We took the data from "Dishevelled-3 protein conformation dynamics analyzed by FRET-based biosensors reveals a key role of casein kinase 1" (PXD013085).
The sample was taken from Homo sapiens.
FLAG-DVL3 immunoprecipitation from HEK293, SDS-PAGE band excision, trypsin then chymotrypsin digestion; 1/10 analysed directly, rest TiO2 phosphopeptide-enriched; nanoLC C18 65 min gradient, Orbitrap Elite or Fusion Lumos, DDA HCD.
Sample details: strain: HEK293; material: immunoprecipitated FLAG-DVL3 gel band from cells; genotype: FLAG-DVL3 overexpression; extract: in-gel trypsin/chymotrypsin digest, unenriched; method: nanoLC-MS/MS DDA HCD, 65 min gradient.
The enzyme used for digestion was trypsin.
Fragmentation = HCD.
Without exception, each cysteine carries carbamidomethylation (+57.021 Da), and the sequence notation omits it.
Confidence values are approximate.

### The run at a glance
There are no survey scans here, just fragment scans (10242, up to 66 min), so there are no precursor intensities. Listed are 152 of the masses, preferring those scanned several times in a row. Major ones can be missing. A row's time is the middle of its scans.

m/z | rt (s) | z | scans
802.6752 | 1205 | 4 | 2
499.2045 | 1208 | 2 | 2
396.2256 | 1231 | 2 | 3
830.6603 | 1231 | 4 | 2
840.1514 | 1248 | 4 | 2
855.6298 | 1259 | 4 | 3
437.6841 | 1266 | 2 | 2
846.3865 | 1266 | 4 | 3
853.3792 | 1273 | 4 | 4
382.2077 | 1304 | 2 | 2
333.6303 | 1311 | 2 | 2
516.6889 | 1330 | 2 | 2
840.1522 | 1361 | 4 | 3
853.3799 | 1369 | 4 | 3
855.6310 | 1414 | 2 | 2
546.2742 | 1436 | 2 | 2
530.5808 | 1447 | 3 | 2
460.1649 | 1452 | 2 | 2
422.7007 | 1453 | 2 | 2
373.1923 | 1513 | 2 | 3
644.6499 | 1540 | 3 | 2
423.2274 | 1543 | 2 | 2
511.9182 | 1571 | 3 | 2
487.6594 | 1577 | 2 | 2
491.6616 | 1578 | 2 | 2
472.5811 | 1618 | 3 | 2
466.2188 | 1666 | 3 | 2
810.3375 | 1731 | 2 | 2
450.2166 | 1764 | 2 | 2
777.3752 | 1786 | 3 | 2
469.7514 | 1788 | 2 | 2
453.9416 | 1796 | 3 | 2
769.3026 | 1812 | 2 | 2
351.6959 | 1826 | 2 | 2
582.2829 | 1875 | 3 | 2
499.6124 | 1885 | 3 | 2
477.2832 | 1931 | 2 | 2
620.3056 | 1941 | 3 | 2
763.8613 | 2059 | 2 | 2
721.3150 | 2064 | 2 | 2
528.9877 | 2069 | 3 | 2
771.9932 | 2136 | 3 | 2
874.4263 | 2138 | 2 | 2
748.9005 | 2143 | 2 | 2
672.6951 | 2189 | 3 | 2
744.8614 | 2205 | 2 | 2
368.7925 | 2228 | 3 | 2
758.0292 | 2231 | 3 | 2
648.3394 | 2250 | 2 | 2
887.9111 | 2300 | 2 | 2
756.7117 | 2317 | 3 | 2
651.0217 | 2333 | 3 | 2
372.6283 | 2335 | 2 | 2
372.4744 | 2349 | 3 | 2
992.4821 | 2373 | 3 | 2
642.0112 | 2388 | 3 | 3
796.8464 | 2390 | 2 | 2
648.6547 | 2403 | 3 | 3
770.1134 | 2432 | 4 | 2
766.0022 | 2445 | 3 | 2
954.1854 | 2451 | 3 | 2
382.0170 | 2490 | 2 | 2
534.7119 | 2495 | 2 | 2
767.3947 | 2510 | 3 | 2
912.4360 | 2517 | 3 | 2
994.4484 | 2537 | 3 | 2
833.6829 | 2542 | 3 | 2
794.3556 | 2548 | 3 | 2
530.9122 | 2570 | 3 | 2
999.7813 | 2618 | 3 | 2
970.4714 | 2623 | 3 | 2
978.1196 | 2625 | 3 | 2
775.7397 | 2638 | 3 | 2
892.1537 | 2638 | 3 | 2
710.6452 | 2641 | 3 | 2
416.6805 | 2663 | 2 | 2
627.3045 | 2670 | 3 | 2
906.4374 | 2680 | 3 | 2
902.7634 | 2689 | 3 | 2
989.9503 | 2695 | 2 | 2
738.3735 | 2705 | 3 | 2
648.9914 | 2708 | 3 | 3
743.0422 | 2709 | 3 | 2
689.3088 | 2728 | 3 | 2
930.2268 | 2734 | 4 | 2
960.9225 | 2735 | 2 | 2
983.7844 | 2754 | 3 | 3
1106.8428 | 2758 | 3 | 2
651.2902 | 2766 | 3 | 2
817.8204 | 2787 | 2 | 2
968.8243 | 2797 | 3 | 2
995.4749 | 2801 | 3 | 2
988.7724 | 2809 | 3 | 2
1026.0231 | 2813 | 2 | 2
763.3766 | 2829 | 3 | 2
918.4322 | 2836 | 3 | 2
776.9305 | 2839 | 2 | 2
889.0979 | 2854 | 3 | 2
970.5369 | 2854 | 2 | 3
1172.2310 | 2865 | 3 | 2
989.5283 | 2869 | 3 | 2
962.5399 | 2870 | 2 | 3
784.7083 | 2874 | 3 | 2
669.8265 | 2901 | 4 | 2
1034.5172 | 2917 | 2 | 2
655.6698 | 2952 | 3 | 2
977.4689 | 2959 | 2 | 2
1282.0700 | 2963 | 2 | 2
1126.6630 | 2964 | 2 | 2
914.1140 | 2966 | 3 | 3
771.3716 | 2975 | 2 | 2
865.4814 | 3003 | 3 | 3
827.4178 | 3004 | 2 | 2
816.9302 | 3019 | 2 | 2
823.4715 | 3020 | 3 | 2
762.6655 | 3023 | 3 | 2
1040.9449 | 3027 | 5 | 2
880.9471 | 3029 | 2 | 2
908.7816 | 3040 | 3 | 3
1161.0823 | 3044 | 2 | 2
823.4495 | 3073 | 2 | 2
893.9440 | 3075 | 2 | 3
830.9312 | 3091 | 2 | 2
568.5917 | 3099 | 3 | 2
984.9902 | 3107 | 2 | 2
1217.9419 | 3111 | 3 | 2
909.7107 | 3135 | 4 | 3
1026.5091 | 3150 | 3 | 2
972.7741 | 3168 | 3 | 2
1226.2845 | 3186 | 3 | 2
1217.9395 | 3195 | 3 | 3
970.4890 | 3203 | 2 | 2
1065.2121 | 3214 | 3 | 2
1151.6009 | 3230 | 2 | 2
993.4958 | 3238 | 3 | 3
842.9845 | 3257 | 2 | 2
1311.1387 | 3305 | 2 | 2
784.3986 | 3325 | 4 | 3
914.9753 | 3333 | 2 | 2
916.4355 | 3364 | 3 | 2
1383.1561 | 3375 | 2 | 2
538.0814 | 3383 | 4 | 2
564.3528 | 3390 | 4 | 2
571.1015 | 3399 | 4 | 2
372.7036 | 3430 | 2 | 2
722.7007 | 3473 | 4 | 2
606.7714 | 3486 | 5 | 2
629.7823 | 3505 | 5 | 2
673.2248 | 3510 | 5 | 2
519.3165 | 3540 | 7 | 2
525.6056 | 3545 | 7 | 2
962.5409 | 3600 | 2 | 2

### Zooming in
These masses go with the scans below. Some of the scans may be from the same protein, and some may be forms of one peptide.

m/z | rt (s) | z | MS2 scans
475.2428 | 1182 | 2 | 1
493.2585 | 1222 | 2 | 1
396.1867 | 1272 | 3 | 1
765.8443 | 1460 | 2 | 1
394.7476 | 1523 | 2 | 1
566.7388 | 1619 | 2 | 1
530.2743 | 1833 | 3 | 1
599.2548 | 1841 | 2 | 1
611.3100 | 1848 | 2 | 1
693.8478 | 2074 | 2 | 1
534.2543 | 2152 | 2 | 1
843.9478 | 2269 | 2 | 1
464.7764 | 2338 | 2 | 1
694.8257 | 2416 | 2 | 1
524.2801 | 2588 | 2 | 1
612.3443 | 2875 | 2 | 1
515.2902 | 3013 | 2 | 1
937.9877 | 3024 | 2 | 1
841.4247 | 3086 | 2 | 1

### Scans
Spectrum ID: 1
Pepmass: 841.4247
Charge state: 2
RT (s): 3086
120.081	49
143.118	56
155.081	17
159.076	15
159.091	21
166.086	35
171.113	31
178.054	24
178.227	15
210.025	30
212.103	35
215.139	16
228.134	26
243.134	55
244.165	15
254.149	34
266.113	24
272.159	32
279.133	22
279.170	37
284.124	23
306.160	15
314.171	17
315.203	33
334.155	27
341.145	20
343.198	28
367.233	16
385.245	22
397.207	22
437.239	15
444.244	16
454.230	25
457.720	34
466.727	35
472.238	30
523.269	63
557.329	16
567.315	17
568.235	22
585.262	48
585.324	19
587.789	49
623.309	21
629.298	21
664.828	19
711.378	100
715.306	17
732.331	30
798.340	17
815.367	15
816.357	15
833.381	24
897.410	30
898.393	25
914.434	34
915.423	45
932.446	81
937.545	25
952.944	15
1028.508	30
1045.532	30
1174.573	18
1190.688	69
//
Peak assignments: y1 (166.086), y2 (279.170), y4 (437.239), b2 (228.134), b5 (585.262), b6 (732.331), b7 (833.381), b8 (932.446), b9 (1045.532), b10 (1174.573), b5-NH3 (568.235), b6-NH3 (715.306), b7-H2O (815.367), b7-NH3 (816.357), b8-H2O (914.434), b8-NH3 (915.423), b9-NH3 (1028.508), int TGI-H2O (254.149), int TGI (272.159), int LEA (314.171), int ATGI (343.198), imm F (120.081)
Suggested sequence: LNNNEFTVLEATGIF
Match confidence: confident, 99%

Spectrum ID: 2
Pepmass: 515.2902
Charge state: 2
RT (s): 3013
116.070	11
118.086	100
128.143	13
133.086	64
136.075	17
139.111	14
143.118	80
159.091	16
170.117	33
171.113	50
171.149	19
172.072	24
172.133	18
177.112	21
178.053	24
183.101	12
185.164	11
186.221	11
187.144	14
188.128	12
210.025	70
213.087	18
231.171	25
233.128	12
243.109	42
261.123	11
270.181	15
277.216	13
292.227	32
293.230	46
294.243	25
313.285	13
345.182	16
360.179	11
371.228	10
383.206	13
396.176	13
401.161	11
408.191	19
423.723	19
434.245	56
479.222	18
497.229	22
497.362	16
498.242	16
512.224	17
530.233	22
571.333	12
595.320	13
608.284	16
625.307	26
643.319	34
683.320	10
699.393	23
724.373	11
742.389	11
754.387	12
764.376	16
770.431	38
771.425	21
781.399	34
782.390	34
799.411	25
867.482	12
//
Peak assignments: y1 (118.086), y2 (231.171), b2 (172.072), b3 (243.109), b5 (530.233), b6 (643.319), b7 (742.389), b8 (799.411), y3-H2O (270.181), b5-H2O (512.224), b6-H2O (625.307), b7-H2O (724.373), b8-H2O (781.399), b8-NH3 (782.390), int TLVG (371.228), imm W (159.091)
Suggested sequence: NGAWTLVGIV
Match confidence: confident, 99%

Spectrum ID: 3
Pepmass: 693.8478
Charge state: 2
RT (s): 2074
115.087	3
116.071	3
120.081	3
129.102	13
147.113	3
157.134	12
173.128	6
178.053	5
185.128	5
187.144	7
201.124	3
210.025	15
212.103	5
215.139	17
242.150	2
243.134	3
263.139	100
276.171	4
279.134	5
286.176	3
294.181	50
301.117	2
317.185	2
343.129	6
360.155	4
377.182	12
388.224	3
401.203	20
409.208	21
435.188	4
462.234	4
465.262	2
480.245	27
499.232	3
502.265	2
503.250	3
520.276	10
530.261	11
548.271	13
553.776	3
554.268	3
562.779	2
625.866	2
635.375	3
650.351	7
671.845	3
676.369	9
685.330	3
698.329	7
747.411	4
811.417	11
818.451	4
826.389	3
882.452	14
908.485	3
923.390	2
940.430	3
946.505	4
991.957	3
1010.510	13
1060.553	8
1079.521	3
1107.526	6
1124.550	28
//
Peak assignments: y2 (263.139), y3 (377.182), b2 (185.128), b6 (698.329), b7 (811.417), b8 (882.452), b9 (1010.510), b10 (1124.550), b10(2+) (562.779), y3-NH3 (360.155), b7-CH4SO (747.411), b8-CH4SO (818.451), b9-CH4SO (946.505), b10-CH4SO (1060.553), b10-NH3 (1107.526), b10-H2O(2+) (553.776), b10-NH3(2+) (554.268), a2 (157.134), prec-NH3(2+) (685.330), int TM(+15.99)HL (499.232), imm F (120.081)
Suggested sequence: AIQTM(+15.99)HLAQNPF
Match confidence: confident, 98%

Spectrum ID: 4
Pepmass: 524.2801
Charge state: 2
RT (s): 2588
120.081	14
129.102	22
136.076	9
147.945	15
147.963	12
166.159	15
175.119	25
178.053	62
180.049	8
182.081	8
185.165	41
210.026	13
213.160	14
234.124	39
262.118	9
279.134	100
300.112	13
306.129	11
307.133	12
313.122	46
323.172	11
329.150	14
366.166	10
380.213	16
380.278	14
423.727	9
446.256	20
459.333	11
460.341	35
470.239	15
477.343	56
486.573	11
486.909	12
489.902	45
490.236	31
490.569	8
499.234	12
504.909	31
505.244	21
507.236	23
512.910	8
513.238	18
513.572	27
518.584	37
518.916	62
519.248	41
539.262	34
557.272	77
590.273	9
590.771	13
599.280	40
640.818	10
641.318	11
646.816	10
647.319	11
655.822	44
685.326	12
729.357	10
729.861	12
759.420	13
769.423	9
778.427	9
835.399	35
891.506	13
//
Peak assignments: y1 (182.081), y2 (279.134), y3 (366.166), y4 (513.238), y8 (835.399), b2 (213.160), b8 (769.423), a2 (185.165), imm F (120.081), imm Y (136.076)
Suggested sequence: VIPPGAFSPY
Match confidence: confident, 99%

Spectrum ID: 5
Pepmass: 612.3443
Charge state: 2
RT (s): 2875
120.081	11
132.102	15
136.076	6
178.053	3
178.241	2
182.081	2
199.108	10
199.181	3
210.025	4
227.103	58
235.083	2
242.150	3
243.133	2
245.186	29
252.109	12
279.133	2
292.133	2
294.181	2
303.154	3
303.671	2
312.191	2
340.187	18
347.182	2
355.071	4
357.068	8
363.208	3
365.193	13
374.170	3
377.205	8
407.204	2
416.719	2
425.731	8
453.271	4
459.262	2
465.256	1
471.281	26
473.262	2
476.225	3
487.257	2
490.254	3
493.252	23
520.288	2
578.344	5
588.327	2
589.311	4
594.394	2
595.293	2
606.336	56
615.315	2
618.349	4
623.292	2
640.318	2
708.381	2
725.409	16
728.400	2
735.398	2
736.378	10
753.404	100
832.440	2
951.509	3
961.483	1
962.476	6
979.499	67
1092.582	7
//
Peak assignments: y1 (132.102), y2 (245.186), y4 (471.281), y5 (618.349), b2 (252.109), b3 (365.193), b4 (493.252), b5 (606.336), b5(2+) (303.671), b6 (753.404), b6(2+) (377.205), b7(2+) (425.731), b8 (979.499), b8(2+) (490.254), b9 (1092.582), y4-H2O (453.271), b2-NH3 (235.083), b3-H2O (347.182), b4-NH3 (476.225), b5-H2O (588.327), b5-NH3 (589.311), b6-H2O (735.398), b6-NH3 (736.378), b7-H2O (832.440), b8-H2O (961.483), b8-NH3 (962.476), a4 (465.256), a5 (578.344), a6 (725.409), a8 (951.509), int PE-CO (199.108), int PE (227.103), int LQ (242.150), int EL (243.133), int PEL (340.187), int FPE (374.170), int LFPE (487.257), imm F (120.081)
Suggested sequence: NHLQLFPELL
Match confidence: confident, 99%

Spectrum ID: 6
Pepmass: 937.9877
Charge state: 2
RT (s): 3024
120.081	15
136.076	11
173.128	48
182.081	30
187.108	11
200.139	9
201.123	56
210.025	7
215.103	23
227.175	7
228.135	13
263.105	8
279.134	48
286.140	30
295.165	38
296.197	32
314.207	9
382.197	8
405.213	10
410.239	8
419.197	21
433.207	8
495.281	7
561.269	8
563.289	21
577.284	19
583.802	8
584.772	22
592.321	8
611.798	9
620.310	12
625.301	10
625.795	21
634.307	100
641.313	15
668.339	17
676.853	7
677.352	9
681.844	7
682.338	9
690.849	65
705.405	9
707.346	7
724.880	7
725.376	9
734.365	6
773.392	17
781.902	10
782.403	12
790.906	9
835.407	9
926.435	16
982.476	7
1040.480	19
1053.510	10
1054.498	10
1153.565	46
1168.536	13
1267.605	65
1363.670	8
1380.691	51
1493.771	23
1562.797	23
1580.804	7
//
Peak assignments: y1 (182.081), y2 (295.165), y3 (382.197), y4 (495.281), b2 (215.103), b3 (286.140), b4 (433.207), b5 (561.269), b8 (926.435), b9 (1040.480), b10 (1153.565), b10(2+) (577.284), b11 (1267.605), b11(2+) (634.307), b12 (1380.691), b12(2+) (690.849), b13 (1493.771), b14 (1580.804), b14(2+) (790.906), b11-H2O(2+) (625.301), b11-NH3(2+) (625.795), b12-NH3 (1363.670), b12-H2O(2+) (681.844), b12-NH3(2+) (682.338), b14-H2O (1562.797), b14-H2O(2+) (781.902), a2 (187.108), a4 (405.213), int LS-CO (173.128), int NL-CO (200.139), int LS (201.123), int LL (227.175), int NL (228.135), int LLS-H2O (296.197), int LLS (314.207), imm F (120.081), imm Y (136.076), b14-H2O(2+) 13C (782.403)
Suggested sequence: VDAFQDLHNLNLLSLY
Match confidence: confident, 99%

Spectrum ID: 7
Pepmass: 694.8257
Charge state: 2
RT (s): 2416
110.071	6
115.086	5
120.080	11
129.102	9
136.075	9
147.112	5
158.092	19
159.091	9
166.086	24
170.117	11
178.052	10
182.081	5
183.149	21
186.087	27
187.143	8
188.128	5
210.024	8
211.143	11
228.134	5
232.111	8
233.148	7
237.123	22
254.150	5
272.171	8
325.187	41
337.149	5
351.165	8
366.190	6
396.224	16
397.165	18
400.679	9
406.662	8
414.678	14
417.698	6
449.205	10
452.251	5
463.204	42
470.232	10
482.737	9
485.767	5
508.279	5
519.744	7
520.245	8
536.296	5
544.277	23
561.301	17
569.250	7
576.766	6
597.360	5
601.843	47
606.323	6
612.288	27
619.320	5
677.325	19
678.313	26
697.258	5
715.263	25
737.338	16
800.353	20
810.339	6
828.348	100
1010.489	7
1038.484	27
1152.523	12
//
Peak assignments: y1 (166.086), y2 (237.123), y3 (351.165), y5 (561.301), b3 (397.165), b6 (715.263), b7 (828.348), b7(2+) (414.678), b8(2+) (463.204), b9 (1038.484), b9(2+) (519.744), b10 (1152.523), b10(2+) (576.766), b11(2+) (612.288), y5-NH3 (544.277), b6-H2O (697.258), b7-H2O (810.339), a2 (232.111), a7 (800.353), a9 (1010.489), int NA-CO (158.092), int LP-CO (183.149), int NA (186.087), int LP (211.143), int IN (228.134), int PIN (325.187), int PINA (396.224), imm H (110.071), imm F (120.080), b9(2+) 13C (520.245)
Suggested sequence: CVHGTCLPINAF
Match confidence: confident, 99%

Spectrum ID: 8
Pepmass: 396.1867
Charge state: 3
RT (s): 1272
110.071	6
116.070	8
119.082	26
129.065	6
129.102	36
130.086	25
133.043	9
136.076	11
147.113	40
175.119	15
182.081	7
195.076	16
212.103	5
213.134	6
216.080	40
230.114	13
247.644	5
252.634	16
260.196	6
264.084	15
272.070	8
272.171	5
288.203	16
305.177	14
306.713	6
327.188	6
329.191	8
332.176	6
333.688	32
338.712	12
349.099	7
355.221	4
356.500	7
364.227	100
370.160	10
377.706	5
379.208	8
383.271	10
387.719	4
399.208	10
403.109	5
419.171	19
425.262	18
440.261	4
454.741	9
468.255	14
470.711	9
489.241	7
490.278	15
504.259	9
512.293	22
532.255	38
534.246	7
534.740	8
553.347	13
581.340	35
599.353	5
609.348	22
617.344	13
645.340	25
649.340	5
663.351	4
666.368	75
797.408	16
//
Peak assignments: y1 (175.119), y2 (288.203), y3 (425.262), y3(2+) (213.134), y4 (512.293), y5 (609.348), y5(2+) (305.177), y6 (666.368), y6(2+) (333.688), y7 (797.408), y7(2+) (399.208), b2 (230.114), y4-H2O(2+) (247.644), y6-NH3 (649.340), y8-NH3(2+) (470.711), y9-H2O(2+) (534.246), y9-NH3(2+) (534.740), b2-H2O (212.103), int CMG (349.099), imm H (110.071), imm C(cam) (133.043)
Suggested sequence: TQCMGPSHLR
Match confidence: confident, 99%

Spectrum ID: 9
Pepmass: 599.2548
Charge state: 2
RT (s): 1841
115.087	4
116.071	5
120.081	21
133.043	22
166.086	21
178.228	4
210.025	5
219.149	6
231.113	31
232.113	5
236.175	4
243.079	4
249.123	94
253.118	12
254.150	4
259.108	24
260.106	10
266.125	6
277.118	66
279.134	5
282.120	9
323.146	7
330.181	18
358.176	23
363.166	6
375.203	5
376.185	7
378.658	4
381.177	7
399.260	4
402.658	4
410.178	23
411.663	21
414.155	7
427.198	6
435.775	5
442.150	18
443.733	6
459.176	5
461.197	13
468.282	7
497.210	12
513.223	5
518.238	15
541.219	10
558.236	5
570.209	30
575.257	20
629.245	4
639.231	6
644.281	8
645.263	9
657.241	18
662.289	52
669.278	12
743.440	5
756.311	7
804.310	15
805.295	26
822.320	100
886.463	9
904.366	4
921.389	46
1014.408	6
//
Peak assignments: y1 (166.086), y2 (253.118), y3 (381.177), y4 (518.238), y5 (575.257), y6 (662.289), y7 (822.320), y7(2+) (411.663), y8 (921.389), y8(2+) (461.197), b2 (277.118), b3 (376.185), y3-H2O (363.166), y6-H2O (644.281), y6-NH3 (645.263), y7-H2O (804.310), y7-NH3 (805.295), y7-H2O(2+) (402.658), y8-NH3 (904.366), b2-H2O (259.108), b3-H2O (358.176), b9-H2O (1014.408), a2 (249.123), int VC-CO (232.113), int VC (260.106), int HQ (266.125), int SGH (282.120), int GHQ (323.146), int SGHQ (410.178), int CSGH (442.150), imm F (120.081), imm C(cam) (133.043)
Suggested sequence: EFVCSGHQSF
Match confidence: confident, 99%

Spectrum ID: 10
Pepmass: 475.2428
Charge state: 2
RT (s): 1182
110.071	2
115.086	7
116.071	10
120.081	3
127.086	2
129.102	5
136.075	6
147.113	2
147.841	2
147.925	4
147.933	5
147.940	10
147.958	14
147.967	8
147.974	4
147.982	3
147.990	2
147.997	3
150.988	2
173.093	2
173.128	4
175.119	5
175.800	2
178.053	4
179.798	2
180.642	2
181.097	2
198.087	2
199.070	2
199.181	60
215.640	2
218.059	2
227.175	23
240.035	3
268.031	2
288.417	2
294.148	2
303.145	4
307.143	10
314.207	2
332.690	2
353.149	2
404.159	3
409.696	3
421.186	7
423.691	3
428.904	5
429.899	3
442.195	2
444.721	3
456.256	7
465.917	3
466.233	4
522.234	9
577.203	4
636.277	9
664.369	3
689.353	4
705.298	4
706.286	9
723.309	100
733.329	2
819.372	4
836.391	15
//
Peak assignments: y1 (147.113), y2 (307.143), y3 (421.186), y4 (522.234), y5 (636.277), y6 (723.309), y7 (836.391), b2 (227.175), b3 (314.207), y1-H2O (129.102), y3-NH3 (404.159), y6-H2O (705.298), y6-NH3 (706.286), y6-H2O(2+) (353.149), y7-NH3 (819.372), y7-H2O(2+) (409.696), a2 (199.181), prec-H2O(2+) (466.233)
Suggested sequence: LLSNTNCK
Match confidence: confident, 99%

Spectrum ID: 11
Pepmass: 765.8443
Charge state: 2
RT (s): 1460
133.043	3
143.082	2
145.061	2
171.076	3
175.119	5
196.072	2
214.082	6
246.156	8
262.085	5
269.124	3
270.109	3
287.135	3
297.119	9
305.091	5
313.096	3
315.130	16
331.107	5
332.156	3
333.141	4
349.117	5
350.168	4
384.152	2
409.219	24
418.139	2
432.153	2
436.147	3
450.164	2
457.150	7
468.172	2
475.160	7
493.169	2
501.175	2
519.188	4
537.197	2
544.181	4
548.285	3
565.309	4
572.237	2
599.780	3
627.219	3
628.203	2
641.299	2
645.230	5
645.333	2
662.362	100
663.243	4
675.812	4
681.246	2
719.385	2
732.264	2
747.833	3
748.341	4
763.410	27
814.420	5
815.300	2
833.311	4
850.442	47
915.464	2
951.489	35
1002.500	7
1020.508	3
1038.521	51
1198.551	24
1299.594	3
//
Peak assignments: y1 (175.119), y2 (246.156), y3 (409.219), y5 (565.309), y6 (662.362), y7 (763.410), y8 (850.442), y9 (951.489), y10 (1038.521), y11 (1198.551), y11(2+) (599.780), y12 (1299.594), b2 (145.061), b4 (333.141), b5 (493.169), b7 (681.246), y5-NH3 (548.285), y6-NH3 (645.333), y10-H2O (1020.508), y12-H2O(2+) (641.299), b3-H2O (214.082), b4-H2O (315.130), b5-H2O (475.160), b7-H2O (663.243), int TC (262.085), int STC-H2O (331.107), int STC (349.117), int SSTC (436.147), int TCST (450.164), imm C(cam) (133.043)
Suggested sequence: GSSTCSTSTPGVYAR
Match confidence: confident, 99%

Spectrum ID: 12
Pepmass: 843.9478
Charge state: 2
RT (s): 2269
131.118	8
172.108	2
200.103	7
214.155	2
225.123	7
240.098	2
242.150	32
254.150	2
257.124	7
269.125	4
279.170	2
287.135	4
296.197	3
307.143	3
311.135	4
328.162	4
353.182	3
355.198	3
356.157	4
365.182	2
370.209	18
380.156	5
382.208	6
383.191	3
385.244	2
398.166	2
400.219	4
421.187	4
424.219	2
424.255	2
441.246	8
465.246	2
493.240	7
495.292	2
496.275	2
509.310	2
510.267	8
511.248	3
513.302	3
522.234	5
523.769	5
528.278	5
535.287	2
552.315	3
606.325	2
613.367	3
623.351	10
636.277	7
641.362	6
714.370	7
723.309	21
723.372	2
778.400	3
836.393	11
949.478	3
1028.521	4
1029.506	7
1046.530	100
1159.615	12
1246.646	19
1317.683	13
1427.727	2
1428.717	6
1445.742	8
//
Against scan 10, the neutral mass is about 737.41 Da heavier. The peaks in common include that scan's y2, y3, y4, y5, y6 and y7.
Peak assignments: y2 (307.143), y3 (421.187), y4 (522.234), y5 (636.277), y6 (723.309), y7 (836.393), y8 (949.478), y9 (1046.530), y9(2+) (523.769), y10 (1159.615), y11 (1246.646), y12 (1317.683), y13 (1445.742), y13(2+) (723.372), b2 (242.150), b3 (370.209), b4 (441.246), b5 (528.278), b6 (641.362), y9-H2O (1028.521), y9-NH3 (1029.506), y13-H2O (1427.727), y13-NH3 (1428.717), y13-H2O(2+) (714.370), y14-H2O(2+) (778.400), b2-NH3 (225.123), b3-NH3 (353.182), b4-NH3 (424.219), b5-H2O (510.267), b5-NH3 (511.248), b6-H2O (623.351), a2 (214.155), a6 (613.367), int QA-CO (172.108), int QA (200.103), int QQ (257.124), int QAS-H2O (269.125), int QAS (287.135), int QQA (328.162), int QASL (400.219)
Suggested sequence: LQQASLPLLSNTNCK
Match confidence: confident, 99%

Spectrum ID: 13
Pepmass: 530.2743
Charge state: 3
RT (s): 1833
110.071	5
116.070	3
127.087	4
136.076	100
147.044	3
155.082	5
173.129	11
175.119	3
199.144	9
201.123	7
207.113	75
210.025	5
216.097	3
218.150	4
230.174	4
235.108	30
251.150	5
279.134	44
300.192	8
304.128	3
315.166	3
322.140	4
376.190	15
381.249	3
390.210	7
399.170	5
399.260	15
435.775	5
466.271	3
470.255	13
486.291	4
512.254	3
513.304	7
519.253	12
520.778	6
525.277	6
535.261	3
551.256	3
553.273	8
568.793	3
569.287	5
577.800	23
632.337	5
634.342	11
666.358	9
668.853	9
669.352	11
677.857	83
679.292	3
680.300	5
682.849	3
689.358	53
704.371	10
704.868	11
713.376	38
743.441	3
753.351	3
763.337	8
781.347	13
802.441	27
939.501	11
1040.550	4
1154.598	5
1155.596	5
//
Peak assignments: y1 (175.119), y3 (390.210), y4 (519.253), y5 (632.337), y6 (689.358), y7 (802.441), y8 (939.501), y8(2+) (470.255), y9 (1040.550), y9(2+) (520.778), y10 (1154.598), y10(2+) (577.800), y11(2+) (634.342), y12(2+) (677.857), y13(2+) (713.376), b2 (235.108), b3 (322.140), y10-H2O(2+) (568.793), y10-NH3(2+) (569.287), y12-H2O(2+) (668.853), y13-H2O(2+) (704.371), y13-NH3(2+) (704.868), b3-H2O (304.128), a2 (207.113), int SI-CO (173.129), int SI (201.123), int NT (216.097), int HL (251.150), int SIN (315.166), imm H (110.071), imm Y (136.076), y12-H2O(2+) 13C (669.352), y10 13C (1155.596)
Suggested sequence: YASINTHLGIEQSR
Match confidence: confident, 99%

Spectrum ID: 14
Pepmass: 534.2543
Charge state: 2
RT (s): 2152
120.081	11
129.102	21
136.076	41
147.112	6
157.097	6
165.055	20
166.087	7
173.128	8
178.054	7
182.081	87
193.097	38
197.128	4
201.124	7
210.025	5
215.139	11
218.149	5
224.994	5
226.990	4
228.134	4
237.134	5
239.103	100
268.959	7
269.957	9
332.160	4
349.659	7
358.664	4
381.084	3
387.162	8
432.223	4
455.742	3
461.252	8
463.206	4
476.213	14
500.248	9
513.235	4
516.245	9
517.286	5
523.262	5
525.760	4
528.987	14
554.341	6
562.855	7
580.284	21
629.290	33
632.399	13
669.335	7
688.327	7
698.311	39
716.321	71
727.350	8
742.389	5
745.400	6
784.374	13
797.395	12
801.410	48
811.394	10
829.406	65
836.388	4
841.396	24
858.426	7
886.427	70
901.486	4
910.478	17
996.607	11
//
Peak assignments: y1 (182.081), y2 (239.103), b3 (387.162), b4 (500.248), b5 (629.290), b6 (716.321), b6(2+) (358.664), b7 (829.406), b8 (886.427), b6-H2O (698.311), b6-H2O(2+) (349.659), b7-H2O (811.394), a6 (688.327), a7 (801.410), a8 (858.426), int SL-CO (173.128), int SL (201.124), imm Y (136.076)
Suggested sequence: RDDLESLGY
Match confidence: confident, 99%

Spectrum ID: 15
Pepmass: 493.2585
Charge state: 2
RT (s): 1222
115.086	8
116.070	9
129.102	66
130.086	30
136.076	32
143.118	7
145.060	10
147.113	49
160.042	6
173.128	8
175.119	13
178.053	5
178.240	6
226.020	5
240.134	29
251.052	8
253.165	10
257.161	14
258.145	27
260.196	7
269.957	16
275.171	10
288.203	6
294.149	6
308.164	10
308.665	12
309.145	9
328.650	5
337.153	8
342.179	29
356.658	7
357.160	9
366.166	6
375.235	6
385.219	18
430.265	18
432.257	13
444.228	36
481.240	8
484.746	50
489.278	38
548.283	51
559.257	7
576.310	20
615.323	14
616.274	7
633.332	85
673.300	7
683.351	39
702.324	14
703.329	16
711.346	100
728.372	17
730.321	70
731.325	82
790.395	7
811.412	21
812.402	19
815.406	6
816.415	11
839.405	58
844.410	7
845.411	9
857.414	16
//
Peak assignments: y1 (147.113), y2 (275.171), b3 (385.219), b4 (548.283), b5 (711.346), b6 (839.405), y1-H2O (129.102), y1-NH3 (130.086), y2-H2O (257.161), y2-NH3 (258.145), b2-NH3 (253.165), a5 (683.351), a6 (811.412), prec-NH3(2+) (484.746), imm Y (136.076)
Suggested sequence: IRDYYQK
Match confidence: probable, 90%

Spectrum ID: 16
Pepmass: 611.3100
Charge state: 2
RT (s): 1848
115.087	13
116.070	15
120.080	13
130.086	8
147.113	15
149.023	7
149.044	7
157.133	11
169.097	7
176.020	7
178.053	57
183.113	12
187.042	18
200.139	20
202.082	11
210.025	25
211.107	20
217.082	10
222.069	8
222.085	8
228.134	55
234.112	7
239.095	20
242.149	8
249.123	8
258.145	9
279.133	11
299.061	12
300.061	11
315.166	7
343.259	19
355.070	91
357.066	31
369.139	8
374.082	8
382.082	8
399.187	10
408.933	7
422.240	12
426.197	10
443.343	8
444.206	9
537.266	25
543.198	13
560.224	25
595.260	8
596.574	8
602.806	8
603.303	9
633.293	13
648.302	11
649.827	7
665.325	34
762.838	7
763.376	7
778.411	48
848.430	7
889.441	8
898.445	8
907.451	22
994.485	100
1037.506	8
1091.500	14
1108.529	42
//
Peak assignments: y1 (147.113), y3 (422.240), y4 (537.266), y5 (665.325), y6 (778.411), y7 (907.451), y8 (994.485), y9 (1108.529), b2 (228.134), b3 (315.166), b4 (444.206), y1-NH3 (130.086), y2-NH3 (258.145), y5-NH3 (648.302), y7-H2O (889.441), y9-NH3 (1091.500), b2-NH3 (211.107), b4-H2O (426.197), a2 (200.139), int NS (202.082), int SE (217.082), int LQ (242.149), imm F (120.080)
Suggested sequence: INSELQDFQK
Match confidence: confident, 99%

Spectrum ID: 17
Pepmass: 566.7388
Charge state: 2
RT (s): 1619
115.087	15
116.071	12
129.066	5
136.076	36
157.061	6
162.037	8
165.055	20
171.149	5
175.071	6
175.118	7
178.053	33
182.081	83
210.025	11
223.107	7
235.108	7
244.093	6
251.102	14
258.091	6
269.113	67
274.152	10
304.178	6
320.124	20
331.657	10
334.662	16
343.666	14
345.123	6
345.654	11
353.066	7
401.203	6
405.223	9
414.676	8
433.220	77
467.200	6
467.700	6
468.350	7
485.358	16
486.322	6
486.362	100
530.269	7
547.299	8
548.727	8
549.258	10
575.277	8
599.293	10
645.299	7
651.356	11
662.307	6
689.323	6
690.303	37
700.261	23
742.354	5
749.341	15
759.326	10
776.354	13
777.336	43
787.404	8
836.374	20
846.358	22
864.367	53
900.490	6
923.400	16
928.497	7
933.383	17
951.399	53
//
Peak assignments: y1 (182.081), y2 (269.113), y6 (700.261), b2 (304.178), b3 (433.220), b4 (530.269), b5 (690.303), b5(2+) (345.654), b6 (777.336), b7 (864.367), b8 (951.399), y2-H2O (251.102), b6-H2O (759.326), b7-H2O (846.358), b8-H2O (933.383), b8-H2O(2+) (467.200), a3 (405.223), a5 (662.307), a6 (749.341), a7 (836.374), a8 (923.400), int SS-H2O (157.061), int SS (175.071), int PC (258.091), int PCS (345.123), imm Y (136.076), b8-H2O(2+) 13C (467.700)
Suggested sequence: RFEPCSSSY
Match confidence: confident, 99%

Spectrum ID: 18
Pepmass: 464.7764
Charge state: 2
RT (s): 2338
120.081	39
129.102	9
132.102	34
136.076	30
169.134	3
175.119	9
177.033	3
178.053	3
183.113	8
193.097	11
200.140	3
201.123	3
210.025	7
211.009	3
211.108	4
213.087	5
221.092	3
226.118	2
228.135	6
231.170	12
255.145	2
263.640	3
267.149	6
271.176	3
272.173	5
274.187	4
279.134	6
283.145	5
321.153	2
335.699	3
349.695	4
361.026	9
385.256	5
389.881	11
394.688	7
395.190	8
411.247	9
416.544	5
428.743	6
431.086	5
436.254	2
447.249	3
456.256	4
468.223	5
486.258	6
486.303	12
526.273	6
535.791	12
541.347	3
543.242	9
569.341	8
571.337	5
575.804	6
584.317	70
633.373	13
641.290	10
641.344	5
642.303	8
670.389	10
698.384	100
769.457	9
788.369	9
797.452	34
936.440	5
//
Peak assignments: y1 (132.102), y2 (231.170), b4 (456.256), b5 (569.341), b6 (698.384), b6(2+) (349.695), b7 (797.452), a5 (541.347), a6 (670.389), a7 (769.457)
Suggested sequence: ALRDLEVL
Match confidence: probable, 90%

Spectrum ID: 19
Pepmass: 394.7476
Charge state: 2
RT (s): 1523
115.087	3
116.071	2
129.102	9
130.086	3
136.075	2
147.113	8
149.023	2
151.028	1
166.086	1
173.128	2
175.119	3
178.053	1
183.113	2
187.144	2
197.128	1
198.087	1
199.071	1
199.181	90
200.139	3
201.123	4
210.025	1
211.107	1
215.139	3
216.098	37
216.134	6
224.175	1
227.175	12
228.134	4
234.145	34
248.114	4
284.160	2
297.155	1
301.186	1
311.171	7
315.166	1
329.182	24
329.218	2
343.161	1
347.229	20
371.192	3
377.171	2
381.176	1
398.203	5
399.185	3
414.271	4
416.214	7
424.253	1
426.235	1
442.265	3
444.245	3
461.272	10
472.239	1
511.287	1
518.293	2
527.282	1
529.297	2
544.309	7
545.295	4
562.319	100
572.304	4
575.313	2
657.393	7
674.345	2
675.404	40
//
Peak assignments: y1 (147.113), y2 (234.145), y3 (347.229), y4 (461.272), y5 (562.319), y6 (675.404), b2 (227.175), b4 (442.265), y1-H2O (129.102), y1-NH3 (130.086), y2-H2O (216.134), y3-H2O (329.218), y4-NH3 (444.245), y5-H2O (544.309), y5-NH3 (545.295), y6-H2O (657.393), b4-H2O (424.253), a2 (199.181), a4 (414.271), int LS-CO (173.128), int LS-H2O (183.113), int IT-CO (187.144), int IT-H2O (197.128), int TN-H2O (198.087), int NL-CO (200.139), int LS (201.123), int IT (215.139), int TN (216.098), int NL (228.134), int NLS-H2O (297.155), int ITN-H2O (311.171), int NLS (315.166), int ITN (329.182), int TNLS (416.214)
Suggested sequence: IITNLSK
Match confidence: confident, 99%

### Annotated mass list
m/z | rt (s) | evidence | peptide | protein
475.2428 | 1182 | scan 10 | LLSNTNCK | Chymotrypsinogen A (P00766) of Bos taurus, a contaminant
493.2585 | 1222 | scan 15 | IRDYYQK | SLIT2
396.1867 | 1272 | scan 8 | TQCMGPSHLR | SLIT2
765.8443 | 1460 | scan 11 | GSSTCSTSTPGVYAR | Chymotrypsinogen A (P00766) of Bos taurus, a contaminant
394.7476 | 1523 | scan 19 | IITNLSK | SLIT2 (or a close relative)
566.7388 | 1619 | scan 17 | RFEPCSSSY | KPRP (or a close relative), a contaminant
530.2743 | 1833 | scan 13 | YASINTHLGIEQSR | CSNK1D (or a close relative)
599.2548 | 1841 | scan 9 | EFVCSGHQSF | SLIT2
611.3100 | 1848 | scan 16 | INSELQDFQK | SLIT2
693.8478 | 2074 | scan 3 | AIQTM(+15.99)HLAQNPF | SLIT2
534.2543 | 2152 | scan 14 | RDDLESLGY | CSNK1D (or a close relative)
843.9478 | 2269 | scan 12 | LQQASLPLLSNTNCK | Chymotrypsinogen A (P00766) of Bos taurus, a contaminant
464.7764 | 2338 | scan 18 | ALRDLEVL | SLIT2
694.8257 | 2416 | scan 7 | CVHGTCLPINAF | SLIT2
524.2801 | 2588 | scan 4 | VIPPGAFSPY | SLIT2
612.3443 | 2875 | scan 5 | NHLQLFPELL | SLIT2
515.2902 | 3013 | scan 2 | NGAWTLVGIV | Chymotrypsinogen A (P00766) of Bos taurus, a contaminant
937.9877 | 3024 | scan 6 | VDAFQDLHNLNLLSLY | SLIT2
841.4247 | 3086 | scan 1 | LNNNEFTVLEATGIF | SLIT2

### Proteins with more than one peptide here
- Scans 1, 3, 4, 5, 6, 7, 8, 9, 15, 16, 18 and 19: 12 peptides of Slit homolog 2 protein (SLIT2, O94813). These scans cover residues 113-122, 173-180, 234-243, 254-263, 314-323, 389-404, 421-432, 540-554, 1263-1269, 1313-1322, 1380-1391 and 1458-1464 of its 1529 residues. 1 of the peptides could also come from a close relative.
- Scans 2, 10, 11 and 12: 4 peptides of Chymotrypsinogen A (P00766, Bos taurus), a common contaminant. These scans cover residues 155-169, 204-213 and 216-230 of its 245 residues.
- Scans 13 and 14: 2 peptides of Casein kinase I isoform delta (CSNK1D, P48730). These scans cover residues 179-201 of its 415 residues. Each could also come from a close relative.